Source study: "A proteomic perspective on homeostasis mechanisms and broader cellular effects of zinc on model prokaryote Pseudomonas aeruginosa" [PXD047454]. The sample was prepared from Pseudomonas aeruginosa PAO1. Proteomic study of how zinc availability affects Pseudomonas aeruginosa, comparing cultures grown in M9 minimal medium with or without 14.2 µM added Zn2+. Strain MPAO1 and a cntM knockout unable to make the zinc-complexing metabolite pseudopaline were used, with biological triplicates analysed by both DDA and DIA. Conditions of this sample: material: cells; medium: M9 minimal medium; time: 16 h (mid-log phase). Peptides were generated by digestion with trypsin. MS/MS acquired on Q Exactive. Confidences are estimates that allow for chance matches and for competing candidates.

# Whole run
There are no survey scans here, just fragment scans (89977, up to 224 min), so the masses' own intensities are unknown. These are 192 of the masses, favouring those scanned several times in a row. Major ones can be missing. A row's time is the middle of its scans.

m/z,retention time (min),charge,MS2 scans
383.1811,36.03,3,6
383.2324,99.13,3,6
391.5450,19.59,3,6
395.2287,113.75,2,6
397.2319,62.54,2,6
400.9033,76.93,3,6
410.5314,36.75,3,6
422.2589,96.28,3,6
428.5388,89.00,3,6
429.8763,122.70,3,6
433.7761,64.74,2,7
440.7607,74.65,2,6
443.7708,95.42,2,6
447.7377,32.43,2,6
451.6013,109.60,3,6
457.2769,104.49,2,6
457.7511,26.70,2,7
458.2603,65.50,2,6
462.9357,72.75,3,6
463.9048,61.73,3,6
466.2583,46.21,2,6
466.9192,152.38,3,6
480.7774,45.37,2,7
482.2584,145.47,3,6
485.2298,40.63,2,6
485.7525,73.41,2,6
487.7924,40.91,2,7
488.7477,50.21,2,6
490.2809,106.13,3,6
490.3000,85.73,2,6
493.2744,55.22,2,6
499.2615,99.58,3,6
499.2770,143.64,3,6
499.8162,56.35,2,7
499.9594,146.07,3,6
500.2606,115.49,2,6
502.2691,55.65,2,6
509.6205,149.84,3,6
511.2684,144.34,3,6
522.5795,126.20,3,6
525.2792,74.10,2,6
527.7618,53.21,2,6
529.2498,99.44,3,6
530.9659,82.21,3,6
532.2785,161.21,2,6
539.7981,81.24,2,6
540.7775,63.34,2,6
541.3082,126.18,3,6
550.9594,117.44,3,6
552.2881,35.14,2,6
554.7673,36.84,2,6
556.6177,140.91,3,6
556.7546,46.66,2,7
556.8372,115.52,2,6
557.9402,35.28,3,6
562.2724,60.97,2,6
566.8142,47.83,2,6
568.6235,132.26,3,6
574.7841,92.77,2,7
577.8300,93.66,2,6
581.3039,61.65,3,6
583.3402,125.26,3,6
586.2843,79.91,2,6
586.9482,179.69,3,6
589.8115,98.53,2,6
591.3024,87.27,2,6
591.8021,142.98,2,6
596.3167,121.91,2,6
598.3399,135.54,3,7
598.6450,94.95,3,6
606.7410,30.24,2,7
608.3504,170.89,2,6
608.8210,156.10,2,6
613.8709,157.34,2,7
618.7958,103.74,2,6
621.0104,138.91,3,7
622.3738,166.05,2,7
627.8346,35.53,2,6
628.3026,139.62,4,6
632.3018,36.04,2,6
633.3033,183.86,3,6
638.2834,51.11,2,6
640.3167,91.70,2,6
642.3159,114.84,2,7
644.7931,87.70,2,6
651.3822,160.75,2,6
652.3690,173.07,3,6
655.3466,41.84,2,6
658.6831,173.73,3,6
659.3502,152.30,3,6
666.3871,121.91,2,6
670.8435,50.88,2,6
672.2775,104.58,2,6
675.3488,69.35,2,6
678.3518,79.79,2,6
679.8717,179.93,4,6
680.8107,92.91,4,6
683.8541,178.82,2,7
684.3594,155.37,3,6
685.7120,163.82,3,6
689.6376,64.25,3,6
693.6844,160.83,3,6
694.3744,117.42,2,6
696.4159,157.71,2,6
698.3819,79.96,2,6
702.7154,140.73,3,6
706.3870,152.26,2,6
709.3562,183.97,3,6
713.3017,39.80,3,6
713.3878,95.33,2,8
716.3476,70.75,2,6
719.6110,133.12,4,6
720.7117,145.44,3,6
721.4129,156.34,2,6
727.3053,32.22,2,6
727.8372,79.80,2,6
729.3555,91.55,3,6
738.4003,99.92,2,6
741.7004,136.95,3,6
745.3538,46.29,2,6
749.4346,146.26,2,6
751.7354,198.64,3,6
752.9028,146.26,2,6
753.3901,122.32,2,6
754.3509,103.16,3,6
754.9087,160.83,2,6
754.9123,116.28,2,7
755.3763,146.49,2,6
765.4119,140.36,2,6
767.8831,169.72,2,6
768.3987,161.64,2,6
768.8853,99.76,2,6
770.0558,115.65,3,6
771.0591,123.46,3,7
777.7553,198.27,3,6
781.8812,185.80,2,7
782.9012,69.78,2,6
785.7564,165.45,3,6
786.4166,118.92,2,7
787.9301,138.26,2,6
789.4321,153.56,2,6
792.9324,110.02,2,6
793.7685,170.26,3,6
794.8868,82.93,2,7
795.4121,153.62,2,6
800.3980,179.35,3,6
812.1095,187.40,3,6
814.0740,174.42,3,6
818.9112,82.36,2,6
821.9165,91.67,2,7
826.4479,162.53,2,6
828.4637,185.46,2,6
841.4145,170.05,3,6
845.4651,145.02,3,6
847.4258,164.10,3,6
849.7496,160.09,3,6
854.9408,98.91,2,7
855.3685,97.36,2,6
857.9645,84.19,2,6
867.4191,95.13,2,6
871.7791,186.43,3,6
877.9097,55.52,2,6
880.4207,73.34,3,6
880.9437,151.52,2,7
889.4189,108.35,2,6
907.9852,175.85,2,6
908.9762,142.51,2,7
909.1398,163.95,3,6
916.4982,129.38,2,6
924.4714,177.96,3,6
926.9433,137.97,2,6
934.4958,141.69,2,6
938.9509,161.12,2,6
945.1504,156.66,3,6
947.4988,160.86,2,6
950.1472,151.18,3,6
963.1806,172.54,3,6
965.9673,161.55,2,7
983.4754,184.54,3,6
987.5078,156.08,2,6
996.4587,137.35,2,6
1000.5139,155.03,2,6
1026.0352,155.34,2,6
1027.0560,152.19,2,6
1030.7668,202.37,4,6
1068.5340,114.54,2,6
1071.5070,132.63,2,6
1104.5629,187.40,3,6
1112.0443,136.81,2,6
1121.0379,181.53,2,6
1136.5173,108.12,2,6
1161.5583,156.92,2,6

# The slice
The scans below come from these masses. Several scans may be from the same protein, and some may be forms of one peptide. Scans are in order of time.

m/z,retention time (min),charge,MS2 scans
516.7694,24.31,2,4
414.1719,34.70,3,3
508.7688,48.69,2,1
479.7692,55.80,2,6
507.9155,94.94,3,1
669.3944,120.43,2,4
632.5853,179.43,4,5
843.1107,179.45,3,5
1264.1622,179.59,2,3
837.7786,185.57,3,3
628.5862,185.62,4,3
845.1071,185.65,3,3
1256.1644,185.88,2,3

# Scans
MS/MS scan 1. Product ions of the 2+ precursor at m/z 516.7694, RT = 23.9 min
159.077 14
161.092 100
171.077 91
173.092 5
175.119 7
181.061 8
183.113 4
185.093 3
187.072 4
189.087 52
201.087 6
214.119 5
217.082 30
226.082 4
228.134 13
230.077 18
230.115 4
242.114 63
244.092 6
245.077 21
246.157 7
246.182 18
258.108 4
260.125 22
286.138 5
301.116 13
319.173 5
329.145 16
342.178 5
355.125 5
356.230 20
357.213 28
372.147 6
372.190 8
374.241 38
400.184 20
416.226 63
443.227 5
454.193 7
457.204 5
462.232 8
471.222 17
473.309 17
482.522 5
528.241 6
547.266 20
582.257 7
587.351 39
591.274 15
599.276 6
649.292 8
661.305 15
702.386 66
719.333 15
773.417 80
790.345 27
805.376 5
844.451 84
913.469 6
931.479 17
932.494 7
Proposed sequence: TSAADNVQVK 99%
Peak labels: int. SA = 159.08, a2 = 161.09, b2-H2O = 171.08, int. AD = 187.07, b2 = 189.09, int. NV = 214.12, int. VQ = 228.13, int. DN = 230.08, int. SAA = 230.12, b3-H2O = 242.11, y2 = 246.18, int. AAD = 258.11, b3 = 260.13, int. ADN = 301.12, int. DNV = 329.15, int. NVQ = 342.18, y3-H2O = 356.23, y3-NH3 = 357.21, y3 = 374.24, int. ADNV = 400.18, int. DNVQ = 457.20, y4 = 473.31, y5 = 587.35, y6 = 702.39, y7 = 773.42, y8 = 844.45, y9-H2O = 913.47, y9 = 931.48

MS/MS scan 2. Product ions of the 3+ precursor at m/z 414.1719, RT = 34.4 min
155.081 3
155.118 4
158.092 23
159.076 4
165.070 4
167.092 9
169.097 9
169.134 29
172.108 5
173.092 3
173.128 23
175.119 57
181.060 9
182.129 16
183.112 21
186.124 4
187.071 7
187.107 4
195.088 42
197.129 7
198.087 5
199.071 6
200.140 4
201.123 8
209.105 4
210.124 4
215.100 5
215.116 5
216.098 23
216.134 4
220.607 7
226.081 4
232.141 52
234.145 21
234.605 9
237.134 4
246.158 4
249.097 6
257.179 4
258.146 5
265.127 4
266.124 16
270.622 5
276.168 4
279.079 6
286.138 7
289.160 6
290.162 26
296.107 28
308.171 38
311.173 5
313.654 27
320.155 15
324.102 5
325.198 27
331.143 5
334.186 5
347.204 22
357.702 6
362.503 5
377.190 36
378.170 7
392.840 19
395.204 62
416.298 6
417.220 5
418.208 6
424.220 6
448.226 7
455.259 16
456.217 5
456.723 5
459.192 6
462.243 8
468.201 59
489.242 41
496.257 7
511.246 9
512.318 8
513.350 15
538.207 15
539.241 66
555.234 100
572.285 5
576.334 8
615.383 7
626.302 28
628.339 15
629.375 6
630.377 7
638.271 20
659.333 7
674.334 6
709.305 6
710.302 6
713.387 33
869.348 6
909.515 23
Proposed sequence: HGIC[Carbamidomethyl]AM[Oxidation]C[Carbamidomethyl]YGR 99%
Peak labels: y1-NH3 = 158.09, a2 = 167.09, y1 = 175.12, b2 = 195.09, y2-NH3 = 215.12, y2 = 232.14, b4++ = 234.61, b3-H2O = 290.16, int. C[Carbamidomethyl]Y-CO = 296.11, b3 = 308.17, int. C[Carbamidomethyl]Y = 324.10, int. GIC[Carbamidomethyl] = 331.14, y3-H2O = 377.19, precursor-CH4SO+++ = 392.84, y3 = 395.20, b4 = 468.20, a5 = 511.25, y4-NH3 = 538.21, b5 = 539.24, y4 = 555.23, y5-CH4SO = 638.27, y6-CH4SO = 709.31

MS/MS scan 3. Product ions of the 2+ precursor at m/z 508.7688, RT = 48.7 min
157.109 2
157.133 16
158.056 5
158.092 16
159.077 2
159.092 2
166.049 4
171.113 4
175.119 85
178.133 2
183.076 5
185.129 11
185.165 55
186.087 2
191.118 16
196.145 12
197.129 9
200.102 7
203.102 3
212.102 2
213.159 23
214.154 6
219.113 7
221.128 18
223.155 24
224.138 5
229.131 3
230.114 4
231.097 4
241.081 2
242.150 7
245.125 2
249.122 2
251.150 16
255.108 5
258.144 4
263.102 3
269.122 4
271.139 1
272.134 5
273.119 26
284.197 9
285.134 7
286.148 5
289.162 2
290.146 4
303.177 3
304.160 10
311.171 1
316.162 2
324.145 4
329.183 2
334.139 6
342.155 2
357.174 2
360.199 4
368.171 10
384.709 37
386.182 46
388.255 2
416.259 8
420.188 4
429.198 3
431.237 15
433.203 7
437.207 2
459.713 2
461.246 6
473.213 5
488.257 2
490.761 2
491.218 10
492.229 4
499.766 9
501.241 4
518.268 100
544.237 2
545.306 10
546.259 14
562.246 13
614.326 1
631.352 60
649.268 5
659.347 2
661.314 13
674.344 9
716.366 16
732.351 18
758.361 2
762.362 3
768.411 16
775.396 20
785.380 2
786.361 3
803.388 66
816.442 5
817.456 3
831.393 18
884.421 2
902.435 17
Proposed sequence: TFHIGGAASR 70%; or other 30%
Peak labels: y1-H2O = 157.11, y1-NH3 = 158.09, y1 = 175.12, int. GGA = 186.09, int. GAA = 200.10, int. AAS-H2O = 212.10, a2 = 221.13, int. AAS = 230.11, y2-NH3 = 245.13, b2 = 249.12, y3-NH3 = 316.16, b3-H2O = 368.17, y8++ = 384.71, b3 = 386.18, y5 = 461.25, precursor-H2O++ = 499.77, y6-NH3 = 501.24, y6 = 518.27, y7-NH3 = 614.33, y7 = 631.35, y8 = 768.41
Likely interfering peptide: IADGLDAANR, charge 2, m/z 508.26; its peaks: b2 = 185.13, y2 = 289.16, b4 = 357.17, y3 = 360.20, y4 = 431.24, y5 = 546.26, y6 = 659.35, y7 = 716.37, y8 = 831.39, y9 = 902.44

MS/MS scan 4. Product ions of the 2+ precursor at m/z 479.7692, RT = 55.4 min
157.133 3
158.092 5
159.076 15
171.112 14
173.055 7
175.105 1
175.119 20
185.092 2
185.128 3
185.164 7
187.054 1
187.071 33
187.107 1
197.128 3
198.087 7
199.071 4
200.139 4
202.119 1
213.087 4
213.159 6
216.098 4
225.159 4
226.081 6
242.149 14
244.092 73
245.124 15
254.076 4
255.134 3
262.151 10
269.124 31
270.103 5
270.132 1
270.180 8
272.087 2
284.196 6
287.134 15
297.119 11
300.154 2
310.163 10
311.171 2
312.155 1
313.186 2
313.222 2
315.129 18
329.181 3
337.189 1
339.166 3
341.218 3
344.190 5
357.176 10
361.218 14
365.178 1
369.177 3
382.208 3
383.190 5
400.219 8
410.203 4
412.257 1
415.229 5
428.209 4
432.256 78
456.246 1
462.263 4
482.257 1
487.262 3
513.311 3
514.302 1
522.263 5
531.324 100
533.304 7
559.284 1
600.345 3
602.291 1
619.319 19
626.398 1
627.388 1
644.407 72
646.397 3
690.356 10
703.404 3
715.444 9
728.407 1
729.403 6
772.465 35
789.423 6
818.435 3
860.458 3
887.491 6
Proposed sequence: ADGALVAVSR 99%
Peak labels: int. AL-CO = 157.13, y1-NH3 = 158.09, a2 = 159.08, int. VA = 171.11, int. DG = 173.06, y1 = 175.12, int. AL = 185.13, int. LV-CO = 185.16, b2 = 187.07, int. VS = 187.11, int. LV = 213.16, a3 = 216.10, b3-H2O = 226.08, int. GAL = 242.15, b3 = 244.09, y2-NH3 = 245.12, y2 = 262.15, int. VAV = 270.18, int. ALV = 284.20, a4 = 287.13, b4-H2O = 297.12, b4 = 315.13, int. GALV = 341.22, y3-NH3 = 344.19, int. DGAL = 357.18, y3 = 361.22, a5 = 400.22, b5-H2O = 410.20, y4-NH3 = 415.23, b5 = 428.21, y4 = 432.26, y5-H2O = 513.31, y5-NH3 = 514.30, y5 = 531.32, y6-H2O = 626.40, y6 = 644.41, y7 = 715.44, y8 = 772.47, y9 = 887.49

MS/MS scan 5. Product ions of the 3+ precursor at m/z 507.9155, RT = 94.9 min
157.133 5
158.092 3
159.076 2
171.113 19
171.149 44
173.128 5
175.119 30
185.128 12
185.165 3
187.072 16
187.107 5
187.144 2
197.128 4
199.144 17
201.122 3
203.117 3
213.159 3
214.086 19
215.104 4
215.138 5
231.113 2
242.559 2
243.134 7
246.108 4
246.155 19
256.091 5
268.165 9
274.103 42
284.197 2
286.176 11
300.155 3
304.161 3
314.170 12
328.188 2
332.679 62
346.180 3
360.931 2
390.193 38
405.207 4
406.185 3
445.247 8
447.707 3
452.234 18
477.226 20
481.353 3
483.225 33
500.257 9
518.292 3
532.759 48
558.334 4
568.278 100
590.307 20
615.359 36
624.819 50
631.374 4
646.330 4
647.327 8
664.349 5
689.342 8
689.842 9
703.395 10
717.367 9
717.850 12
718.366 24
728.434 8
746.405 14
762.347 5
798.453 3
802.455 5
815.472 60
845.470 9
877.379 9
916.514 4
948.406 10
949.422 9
Proposed sequence: SGELAVADDFGRER 99%
Peak labels: int. LA-CO = 157.13, y1-NH3 = 158.09, int. GE-CO = 159.08, int. AV = 171.11, y1 = 175.12, int. LA = 185.13, int. GE = 187.07, int. EL-CO = 215.14, int. EL = 243.13, a3 = 246.11, b3-H2O = 256.09, b3 = 274.10, int. LAV = 284.20, int. GEL = 300.16, y2 = 304.16, int. ELA = 314.17, y5++ = 332.68, y6++ = 390.19, y7++ = 447.71, y8++ = 483.23, y4-NH3 = 500.26, y9++ = 532.76, y10++ = 568.28, y11++ = 624.82, y5-NH3 = 647.33, y5 = 664.35, y12++ = 689.34, y12++ M+1 = 689.84, y13++ = 717.85, y6-NH3 = 762.35, y7-NH3 = 877.38

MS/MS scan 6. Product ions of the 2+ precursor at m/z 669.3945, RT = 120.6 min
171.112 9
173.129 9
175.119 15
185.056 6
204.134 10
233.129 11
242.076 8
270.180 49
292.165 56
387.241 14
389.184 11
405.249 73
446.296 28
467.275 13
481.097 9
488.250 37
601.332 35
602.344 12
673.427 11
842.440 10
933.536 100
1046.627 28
Proposed sequence: YKLPYGAVISVK 90%
Peak labels: int. AV = 171.11, b2 = 292.17, b3-H2O = 387.24, int. PYGA = 389.18, b3 = 405.25, y4 = 446.30, y9++ = 467.28, int. PYGAV = 488.25, int. PYGAVI = 601.33, y7 = 673.43, y9 = 933.54, y10 = 1046.63

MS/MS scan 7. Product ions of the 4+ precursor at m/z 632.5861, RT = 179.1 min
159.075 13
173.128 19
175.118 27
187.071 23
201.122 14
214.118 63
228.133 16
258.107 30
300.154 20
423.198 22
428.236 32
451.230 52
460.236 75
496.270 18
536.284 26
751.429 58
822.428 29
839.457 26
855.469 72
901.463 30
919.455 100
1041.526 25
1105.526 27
Proposed sequence: VNIGEAVGVIAAQSIGEPGTQLTM[Oxidation]R 90%
Peak labels: int. GT = 159.08, int. SI-CO = 173.13, y1 = 175.12, int. GE = 187.07, int. SI = 201.12, b2 = 214.12, int. NI = 228.13, int. GEA = 258.11, int. IGE = 300.15, y3 = 423.20, y8-CH4SO++ = 428.24, y8-H2O++ = 451.23, y8++ = 460.24, y4 = 536.28, b9 = 839.46, y8-CH4SO = 855.47, y8-H2O = 901.46, y8 = 919.46, y10-CH4SO = 1041.53, y10 = 1105.53

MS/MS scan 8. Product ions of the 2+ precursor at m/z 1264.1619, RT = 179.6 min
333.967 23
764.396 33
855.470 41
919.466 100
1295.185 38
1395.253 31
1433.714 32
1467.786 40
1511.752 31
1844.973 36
Proposed sequence: VNIGEAVGVIAAQSIGEPGTQLTM[Oxidation]R 60%; or other 40%
Peak labels: y8-CH4SO = 855.47, y8 = 919.47, y13 = 1433.71, y18 = 1844.97

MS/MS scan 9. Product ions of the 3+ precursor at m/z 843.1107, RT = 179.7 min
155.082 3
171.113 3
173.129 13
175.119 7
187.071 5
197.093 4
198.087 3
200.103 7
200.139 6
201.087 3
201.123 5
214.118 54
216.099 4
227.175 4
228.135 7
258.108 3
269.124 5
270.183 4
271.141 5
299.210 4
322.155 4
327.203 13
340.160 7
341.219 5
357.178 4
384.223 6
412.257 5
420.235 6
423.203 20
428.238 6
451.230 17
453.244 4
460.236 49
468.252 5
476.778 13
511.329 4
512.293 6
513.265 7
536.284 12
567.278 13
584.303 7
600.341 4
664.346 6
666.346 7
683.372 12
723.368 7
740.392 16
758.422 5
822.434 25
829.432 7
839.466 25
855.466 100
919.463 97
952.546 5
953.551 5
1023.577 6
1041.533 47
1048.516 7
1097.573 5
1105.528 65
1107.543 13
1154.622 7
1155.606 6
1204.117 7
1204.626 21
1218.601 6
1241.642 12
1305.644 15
Same neutral mass as scan 7, at another charge. The peaks in common include that scan's b2, b9, y1, y3, y4, y8, y8++ and y10.
Proposed sequence: VNIGEAVGVIAAQSIGEPGTQLTM[Oxidation]R 99%
Peak labels: int. PG = 155.08, int. IG = 171.11, int. SI-CO = 173.13, y1 = 175.12, int. GE = 187.07, b2-NH3 = 197.09, int. QS-H2O = 198.09, int. AQ = 200.10, int. NI-CO = 200.14, int. EA = 201.09, int. SI = 201.12, b2 = 214.12, int. QS = 216.10, int. NI = 228.14, int. GEA = 258.11, int. GVI = 270.18, int. AAQ = 271.14, a3 = 299.21, y2 = 322.16, b3 = 327.20, int. GVIA = 341.22, int. GEAV = 357.18, b4 = 384.22, y3 = 423.20, y8-CH4SO++ = 428.24, y8-H2O++ = 451.23, y8++ = 460.24, b5 = 513.27, y4 = 536.28, b6-NH3 = 567.28, b6 = 584.30, y5 = 664.35, b7-NH3 = 666.35, b7 = 683.37, b8-NH3 = 723.37, b8 = 740.39, b9-NH3 = 822.43, b9 = 839.47, y8-CH4SO = 855.47, y8 = 919.46, b10 = 952.55, b10 M+1 = 953.55, b11 = 1023.58, y10-CH4SO = 1041.53, y9 = 1048.52, y10 = 1105.53, y11-CH4SO = 1154.62, y11 = 1218.60, y12-CH4SO = 1241.64, y12 = 1305.64

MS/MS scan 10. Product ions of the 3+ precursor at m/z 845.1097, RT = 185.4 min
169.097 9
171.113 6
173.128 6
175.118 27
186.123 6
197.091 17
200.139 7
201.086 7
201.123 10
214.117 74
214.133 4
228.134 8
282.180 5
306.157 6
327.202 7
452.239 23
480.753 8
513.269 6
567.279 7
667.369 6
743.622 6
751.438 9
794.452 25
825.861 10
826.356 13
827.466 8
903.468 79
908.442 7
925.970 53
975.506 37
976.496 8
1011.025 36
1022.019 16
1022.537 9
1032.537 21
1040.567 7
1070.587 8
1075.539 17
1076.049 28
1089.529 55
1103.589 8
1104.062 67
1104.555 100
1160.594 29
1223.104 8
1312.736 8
Proposed sequence: VNIGEAVGVIAAQSIGEPGTQLTMR with a sodium ion in place of a proton (+21.982 Da) (unlocalised) 40%; or other 60%
Peak labels: int. IG = 171.11, int. SI-CO = 173.13, y1 = 175.12, a2 = 186.12, b2-NH3 = 197.09, int. NI-CO = 200.14, int. EA = 201.09, int. SI = 201.12, b2 = 214.12, int. NI = 228.13, y2 = 306.16, b3 = 327.20, y8++ = 452.24, b5 = 513.27, b6-NH3 = 567.28, y8 = 903.47, y18++ = 925.97, y19++ = 975.51, y20++ = 1011.03, y21++ = 1075.54, y21++ M+1 = 1076.05, y22++ = 1104.06, y22++ M+1 = 1104.56, y23++ = 1160.59

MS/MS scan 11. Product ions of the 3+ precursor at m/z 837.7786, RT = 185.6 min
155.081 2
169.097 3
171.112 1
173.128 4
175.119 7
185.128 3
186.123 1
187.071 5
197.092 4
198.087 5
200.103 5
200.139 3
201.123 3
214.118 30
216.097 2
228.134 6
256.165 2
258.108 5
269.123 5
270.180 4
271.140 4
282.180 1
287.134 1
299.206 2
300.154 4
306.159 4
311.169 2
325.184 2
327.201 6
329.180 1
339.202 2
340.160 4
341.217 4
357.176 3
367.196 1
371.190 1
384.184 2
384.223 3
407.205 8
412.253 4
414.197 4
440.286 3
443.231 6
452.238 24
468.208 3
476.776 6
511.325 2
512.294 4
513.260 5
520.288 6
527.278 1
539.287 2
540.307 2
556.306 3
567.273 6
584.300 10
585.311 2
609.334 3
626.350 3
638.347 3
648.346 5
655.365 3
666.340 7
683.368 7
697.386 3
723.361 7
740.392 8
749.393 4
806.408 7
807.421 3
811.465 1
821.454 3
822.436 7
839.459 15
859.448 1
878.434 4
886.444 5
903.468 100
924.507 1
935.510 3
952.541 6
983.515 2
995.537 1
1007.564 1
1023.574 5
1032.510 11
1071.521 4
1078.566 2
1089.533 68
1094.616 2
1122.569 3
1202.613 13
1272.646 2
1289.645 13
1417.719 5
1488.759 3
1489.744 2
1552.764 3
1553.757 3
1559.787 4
Compared with scan 9, the neutral mass is about 16.00 Da lighter. Recurring here: that scan's b5, b6, b7, b8, b9, b10, b11 and y1. Shifted by that mass: scan 9's y2 to 306.16, y3 to 407.21, y4 to 520.29, y5 to 648.35, y8 to 903.47.
Proposed sequence: VNIGEAVGVIAAQSIGEPGTQLTMR 99%
Peak labels: int. PG = 155.08, int. IG = 171.11, int. SI-CO = 173.13, y1 = 175.12, int. IA = 185.13, a2 = 186.12, int. GE = 187.07, b2-NH3 = 197.09, int. QS-H2O = 198.09, int. AQ = 200.10, int. NI-CO = 200.14, int. SI = 201.12, b2 = 214.12, int. QS = 216.10, int. NI = 228.13, int. VGV = 256.17, int. GEA = 258.11, int. AQS-H2O = 269.12, int. GVI = 270.18, int. AAQ = 271.14, int. AQS = 287.13, a3 = 299.21, int. IGE = 300.15, y2 = 306.16, int. QSI-H2O = 311.17, b3 = 327.20, int. QSI = 329.18, int. GVIA = 341.22, int. GEAV = 357.18, b4-NH3 = 367.20, int. IGEA = 371.19, int. PGTQ = 384.18, b4 = 384.22, y3 = 407.21, int. NIGE = 414.20, y8-H2O++ = 443.23, y8++ = 452.24, b5 = 513.26, y4 = 520.29, a6 = 556.31, b6-NH3 = 567.27, b6 = 584.30, y5 = 648.35, b7-NH3 = 666.34, b7 = 683.37, b8-NH3 = 723.36, b8 = 740.39, y6 = 749.39, y7 = 806.41, a9 = 811.47, b9-H2O = 821.45, b9-NH3 = 822.44, b9 = 839.46, y8-NH3 = 886.44, y8 = 903.47, b10-NH3 = 935.51, b10 = 952.54, b11 = 1023.57, y9 = 1032.51, y10-H2O = 1071.52, y10 = 1089.53, b12 = 1094.62, y11 = 1202.61, y12 = 1289.65, y15 = 1559.79

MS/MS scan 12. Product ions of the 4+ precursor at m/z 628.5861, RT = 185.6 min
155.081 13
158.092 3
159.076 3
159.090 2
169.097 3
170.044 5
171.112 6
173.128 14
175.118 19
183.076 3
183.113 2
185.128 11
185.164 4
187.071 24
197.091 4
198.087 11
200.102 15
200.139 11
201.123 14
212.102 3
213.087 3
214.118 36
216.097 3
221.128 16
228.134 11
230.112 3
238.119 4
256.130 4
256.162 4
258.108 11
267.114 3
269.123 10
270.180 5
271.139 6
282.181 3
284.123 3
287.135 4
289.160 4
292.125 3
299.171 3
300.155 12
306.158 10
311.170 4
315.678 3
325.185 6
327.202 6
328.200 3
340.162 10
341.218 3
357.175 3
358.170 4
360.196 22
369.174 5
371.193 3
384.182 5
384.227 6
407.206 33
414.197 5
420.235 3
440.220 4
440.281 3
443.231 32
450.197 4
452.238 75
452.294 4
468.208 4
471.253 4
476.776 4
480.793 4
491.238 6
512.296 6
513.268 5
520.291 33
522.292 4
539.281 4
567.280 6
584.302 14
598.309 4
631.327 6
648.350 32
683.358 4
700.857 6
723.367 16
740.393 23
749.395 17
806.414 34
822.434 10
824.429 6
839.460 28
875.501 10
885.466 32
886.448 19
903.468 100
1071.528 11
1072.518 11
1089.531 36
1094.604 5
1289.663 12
The same neutral mass as scan 11, at another charge and at about the same time. The peaks in common include that scan's y3, y4, y5, y6, y7, y8, y8++ and y10.
Proposed sequence: VNIGEAVGVIAAQSIGEPGTQLTMR 99%
Peak labels: int. PG = 155.08, y1-NH3 = 158.09, int. GT = 159.08, int. IG = 171.11, int. SI-CO = 173.13, y1 = 175.12, int. SI-H2O = 183.11, int. IA = 185.13, int. GE = 187.07, b2-NH3 = 197.09, int. QS-H2O = 198.09, int. AQ = 200.10, int. NI-CO = 200.14, int. SI = 201.12, int. TQ-H2O = 212.10, b2 = 214.12, int. QS = 216.10, int. NI = 228.13, int. TQ = 230.11, int. PGT-H2O = 238.12, int. PGT = 256.13, int. VGV = 256.16, int. GEA = 258.11, int. AQS-H2O = 269.12, int. GVI = 270.18, int. AAQ = 271.14, int. GEP = 284.12, int. AQS = 287.14, int. IGE = 300.16, y2 = 306.16, b3 = 327.20, int. GVIA = 341.22, int. GEAV = 357.18, int. AAQS = 358.17, int. IGEA = 371.19, b4 = 384.23, y3 = 407.21, int. NIGE = 414.20, y8-H2O++ = 443.23, y8++ = 452.24, b5 = 513.27, y4 = 520.29, b6-NH3 = 567.28, b6 = 584.30, y5-NH3 = 631.33, y5 = 648.35, b8-NH3 = 723.37, b8 = 740.39, y6 = 749.40, y7 = 806.41, b9-NH3 = 822.43, b9 = 839.46, y8-H2O = 885.47, y8-NH3 = 886.45, y8 = 903.47, y10-H2O = 1071.53, y10 = 1089.53

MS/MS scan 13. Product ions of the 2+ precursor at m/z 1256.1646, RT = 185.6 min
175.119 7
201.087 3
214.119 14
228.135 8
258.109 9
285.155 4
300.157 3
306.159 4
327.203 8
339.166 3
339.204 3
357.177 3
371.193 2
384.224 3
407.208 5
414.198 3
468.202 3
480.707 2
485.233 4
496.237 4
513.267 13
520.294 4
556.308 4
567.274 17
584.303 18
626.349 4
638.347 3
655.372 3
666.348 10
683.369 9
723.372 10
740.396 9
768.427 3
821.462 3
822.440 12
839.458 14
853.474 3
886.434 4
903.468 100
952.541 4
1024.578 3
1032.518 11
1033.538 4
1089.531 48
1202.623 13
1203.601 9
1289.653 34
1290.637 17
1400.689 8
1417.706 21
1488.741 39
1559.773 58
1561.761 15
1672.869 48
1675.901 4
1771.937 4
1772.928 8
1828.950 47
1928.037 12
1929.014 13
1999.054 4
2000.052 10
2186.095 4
Same neutral mass as scan 12, in a different charge state and at about the same time. The peaks in common include scan 12's b8, b9, y1, y2, y3, y4, y8 and y10.
Proposed sequence: VNIGEAVGVIAAQSIGEPGTQLTMR 99%
Peak labels: y1 = 175.12, int. EA = 201.09, b2 = 214.12, int. NI = 228.14, int. GEA = 258.11, int. NIG = 285.16, int. IGE = 300.16, y2 = 306.16, b3 = 327.20, int. GEAV = 357.18, int. IGEA = 371.19, b4 = 384.22, y3 = 407.21, int. NIGE = 414.20, b5-NH3 = 496.24, b5 = 513.27, y4 = 520.29, a6 = 556.31, b6-NH3 = 567.27, b6 = 584.30, b7-NH3 = 666.35, b7 = 683.37, b8-NH3 = 723.37, b8 = 740.40, b9-H2O = 821.46, b9-NH3 = 822.44, b9 = 839.46, y8-NH3 = 886.43, y8 = 903.47, b10 = 952.54, y9 = 1032.52, y10 = 1089.53, y11 = 1202.62, y12 = 1289.65, y13-NH3 = 1400.69, y13 = 1417.71, y14 = 1488.74, y15 = 1559.77, y16 = 1672.87, y17 = 1771.94, y18 = 1828.95, y19 = 1928.04, y20 = 1999.05

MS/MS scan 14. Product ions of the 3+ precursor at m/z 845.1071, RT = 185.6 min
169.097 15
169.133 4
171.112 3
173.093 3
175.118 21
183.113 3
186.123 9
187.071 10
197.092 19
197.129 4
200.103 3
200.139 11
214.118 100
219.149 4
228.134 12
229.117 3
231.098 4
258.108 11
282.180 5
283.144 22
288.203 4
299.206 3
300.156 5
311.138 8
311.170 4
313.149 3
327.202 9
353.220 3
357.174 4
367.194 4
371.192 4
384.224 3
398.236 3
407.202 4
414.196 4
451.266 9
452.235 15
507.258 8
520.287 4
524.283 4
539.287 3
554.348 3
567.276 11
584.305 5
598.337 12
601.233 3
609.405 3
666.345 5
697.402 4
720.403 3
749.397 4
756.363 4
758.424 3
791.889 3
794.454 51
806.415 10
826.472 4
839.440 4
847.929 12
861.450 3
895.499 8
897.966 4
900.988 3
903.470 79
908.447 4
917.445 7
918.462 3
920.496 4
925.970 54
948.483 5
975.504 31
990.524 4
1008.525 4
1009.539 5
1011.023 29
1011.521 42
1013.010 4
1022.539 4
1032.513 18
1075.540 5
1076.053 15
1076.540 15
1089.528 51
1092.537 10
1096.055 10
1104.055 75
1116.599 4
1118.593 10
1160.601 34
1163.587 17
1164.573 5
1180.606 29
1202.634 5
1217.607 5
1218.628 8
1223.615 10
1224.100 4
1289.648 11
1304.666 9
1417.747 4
Proposed sequence: not identified

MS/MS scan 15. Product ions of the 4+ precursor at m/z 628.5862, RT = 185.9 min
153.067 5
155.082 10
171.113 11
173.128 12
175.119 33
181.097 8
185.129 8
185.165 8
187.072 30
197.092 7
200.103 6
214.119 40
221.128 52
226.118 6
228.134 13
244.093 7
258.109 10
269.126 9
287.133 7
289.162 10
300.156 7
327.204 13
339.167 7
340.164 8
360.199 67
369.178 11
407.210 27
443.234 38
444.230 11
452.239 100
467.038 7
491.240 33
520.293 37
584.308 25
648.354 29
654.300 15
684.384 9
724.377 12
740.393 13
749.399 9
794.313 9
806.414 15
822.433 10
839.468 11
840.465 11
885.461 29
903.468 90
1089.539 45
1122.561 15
Same precursor as scan 12 and at about the same time. Recurring here: that scan's y3, y4, y5, y6, y7, y8, y8++ and y10.
Proposed sequence: VNIGEAVGVIAAQSIGEPGTQLTMR 99%
Peak labels: int. PG = 155.08, int. IG = 171.11, y1 = 175.12, int. IA = 185.13, int. GE = 187.07, b2-NH3 = 197.09, int. AQ = 200.10, b2 = 214.12, int. NI = 228.13, int. GEA = 258.11, int. IGE = 300.16, b3 = 327.20, y3 = 407.21, y8-H2O++ = 443.23, y8++ = 452.24, y4 = 520.29, b6 = 584.31, y5 = 648.35, b8 = 740.39, y6 = 749.40, y7 = 806.41, b9-NH3 = 822.43, b9 = 839.47, b9 M+1 = 840.47, y8-H2O = 885.46, y8 = 903.47, y10 = 1089.54

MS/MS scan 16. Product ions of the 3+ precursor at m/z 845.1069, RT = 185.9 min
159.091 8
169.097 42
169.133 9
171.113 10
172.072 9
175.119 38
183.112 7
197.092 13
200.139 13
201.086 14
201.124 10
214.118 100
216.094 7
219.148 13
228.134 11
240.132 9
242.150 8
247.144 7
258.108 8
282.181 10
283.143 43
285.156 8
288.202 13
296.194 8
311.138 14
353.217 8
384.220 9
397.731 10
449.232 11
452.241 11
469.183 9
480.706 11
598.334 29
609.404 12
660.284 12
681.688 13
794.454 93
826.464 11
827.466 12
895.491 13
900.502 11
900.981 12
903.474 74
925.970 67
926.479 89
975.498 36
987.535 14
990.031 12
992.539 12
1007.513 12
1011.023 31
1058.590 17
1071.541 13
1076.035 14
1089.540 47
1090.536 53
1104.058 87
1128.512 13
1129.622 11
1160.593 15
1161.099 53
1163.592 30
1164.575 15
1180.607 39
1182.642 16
Proposed sequence: VNIGEAVGVIAAQSIGEPGTQLTMR + a sodium ion in place of a proton (+21.982 Da) (site open) 40%; or other 60%
Peak labels: y1 = 175.12, b2-NH3 = 197.09, b2 = 214.12, int. AVG = 228.13, int. GEA = 258.11, int. NIG = 285.16, b4 = 384.22, y8++ = 452.24, y8 = 903.47, y18++ = 925.97, y18++ M+1 = 926.48, y19++ = 975.50, y20++ = 1011.02, y22++ = 1104.06, y23++ = 1160.59

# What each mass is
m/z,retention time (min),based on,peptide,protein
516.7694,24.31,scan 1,TSAADNVQVK,rpoC
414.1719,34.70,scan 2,HGIC[Carbamidomethyl]AM[Oxidation]C[Carbamidomethyl]YGR,rpoC
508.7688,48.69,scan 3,TFHIGGAASR (uncertain),"rpoC, if the peptide is right"
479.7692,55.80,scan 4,ADGALVAVSR,rpoC
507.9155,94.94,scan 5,SGELAVADDFGRER,rpoC
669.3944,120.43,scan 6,YKLPYGAVISVK,rpoC
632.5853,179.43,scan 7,VNIGEAVGVIAAQSIGEPGTQLTM[Oxidation]R,rpoC
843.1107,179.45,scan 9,VNIGEAVGVIAAQSIGEPGTQLTM[Oxidation]R,rpoC
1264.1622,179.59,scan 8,VNIGEAVGVIAAQSIGEPGTQLTM[Oxidation]R (uncertain),"rpoC, if the peptide is right"
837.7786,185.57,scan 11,VNIGEAVGVIAAQSIGEPGTQLTMR,rpoC
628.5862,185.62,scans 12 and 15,VNIGEAVGVIAAQSIGEPGTQLTMR,rpoC
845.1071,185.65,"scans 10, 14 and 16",VNIGEAVGVIAAQSIGEPGTQLTMR + a sodium ion in place of a proton (+21.982 Da) (site open) (only a guess),"rpoC, if the peptide is right"
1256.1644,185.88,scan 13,VNIGEAVGVIAAQSIGEPGTQLTMR,rpoC

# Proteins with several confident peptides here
- Scans 1, 2, 4, 5, 6, 7, 9, 11, 12, 13 and 15: 6 peptides of DNA-directed RNA polymerase subunit beta' (rpoC, Q9HWC9). These scans cover residues 892-901, 909-933, 944-953, 969-992 and 995-1006 of its 1399 residues. Scans 3, 8, 10 and 16 may belong here too.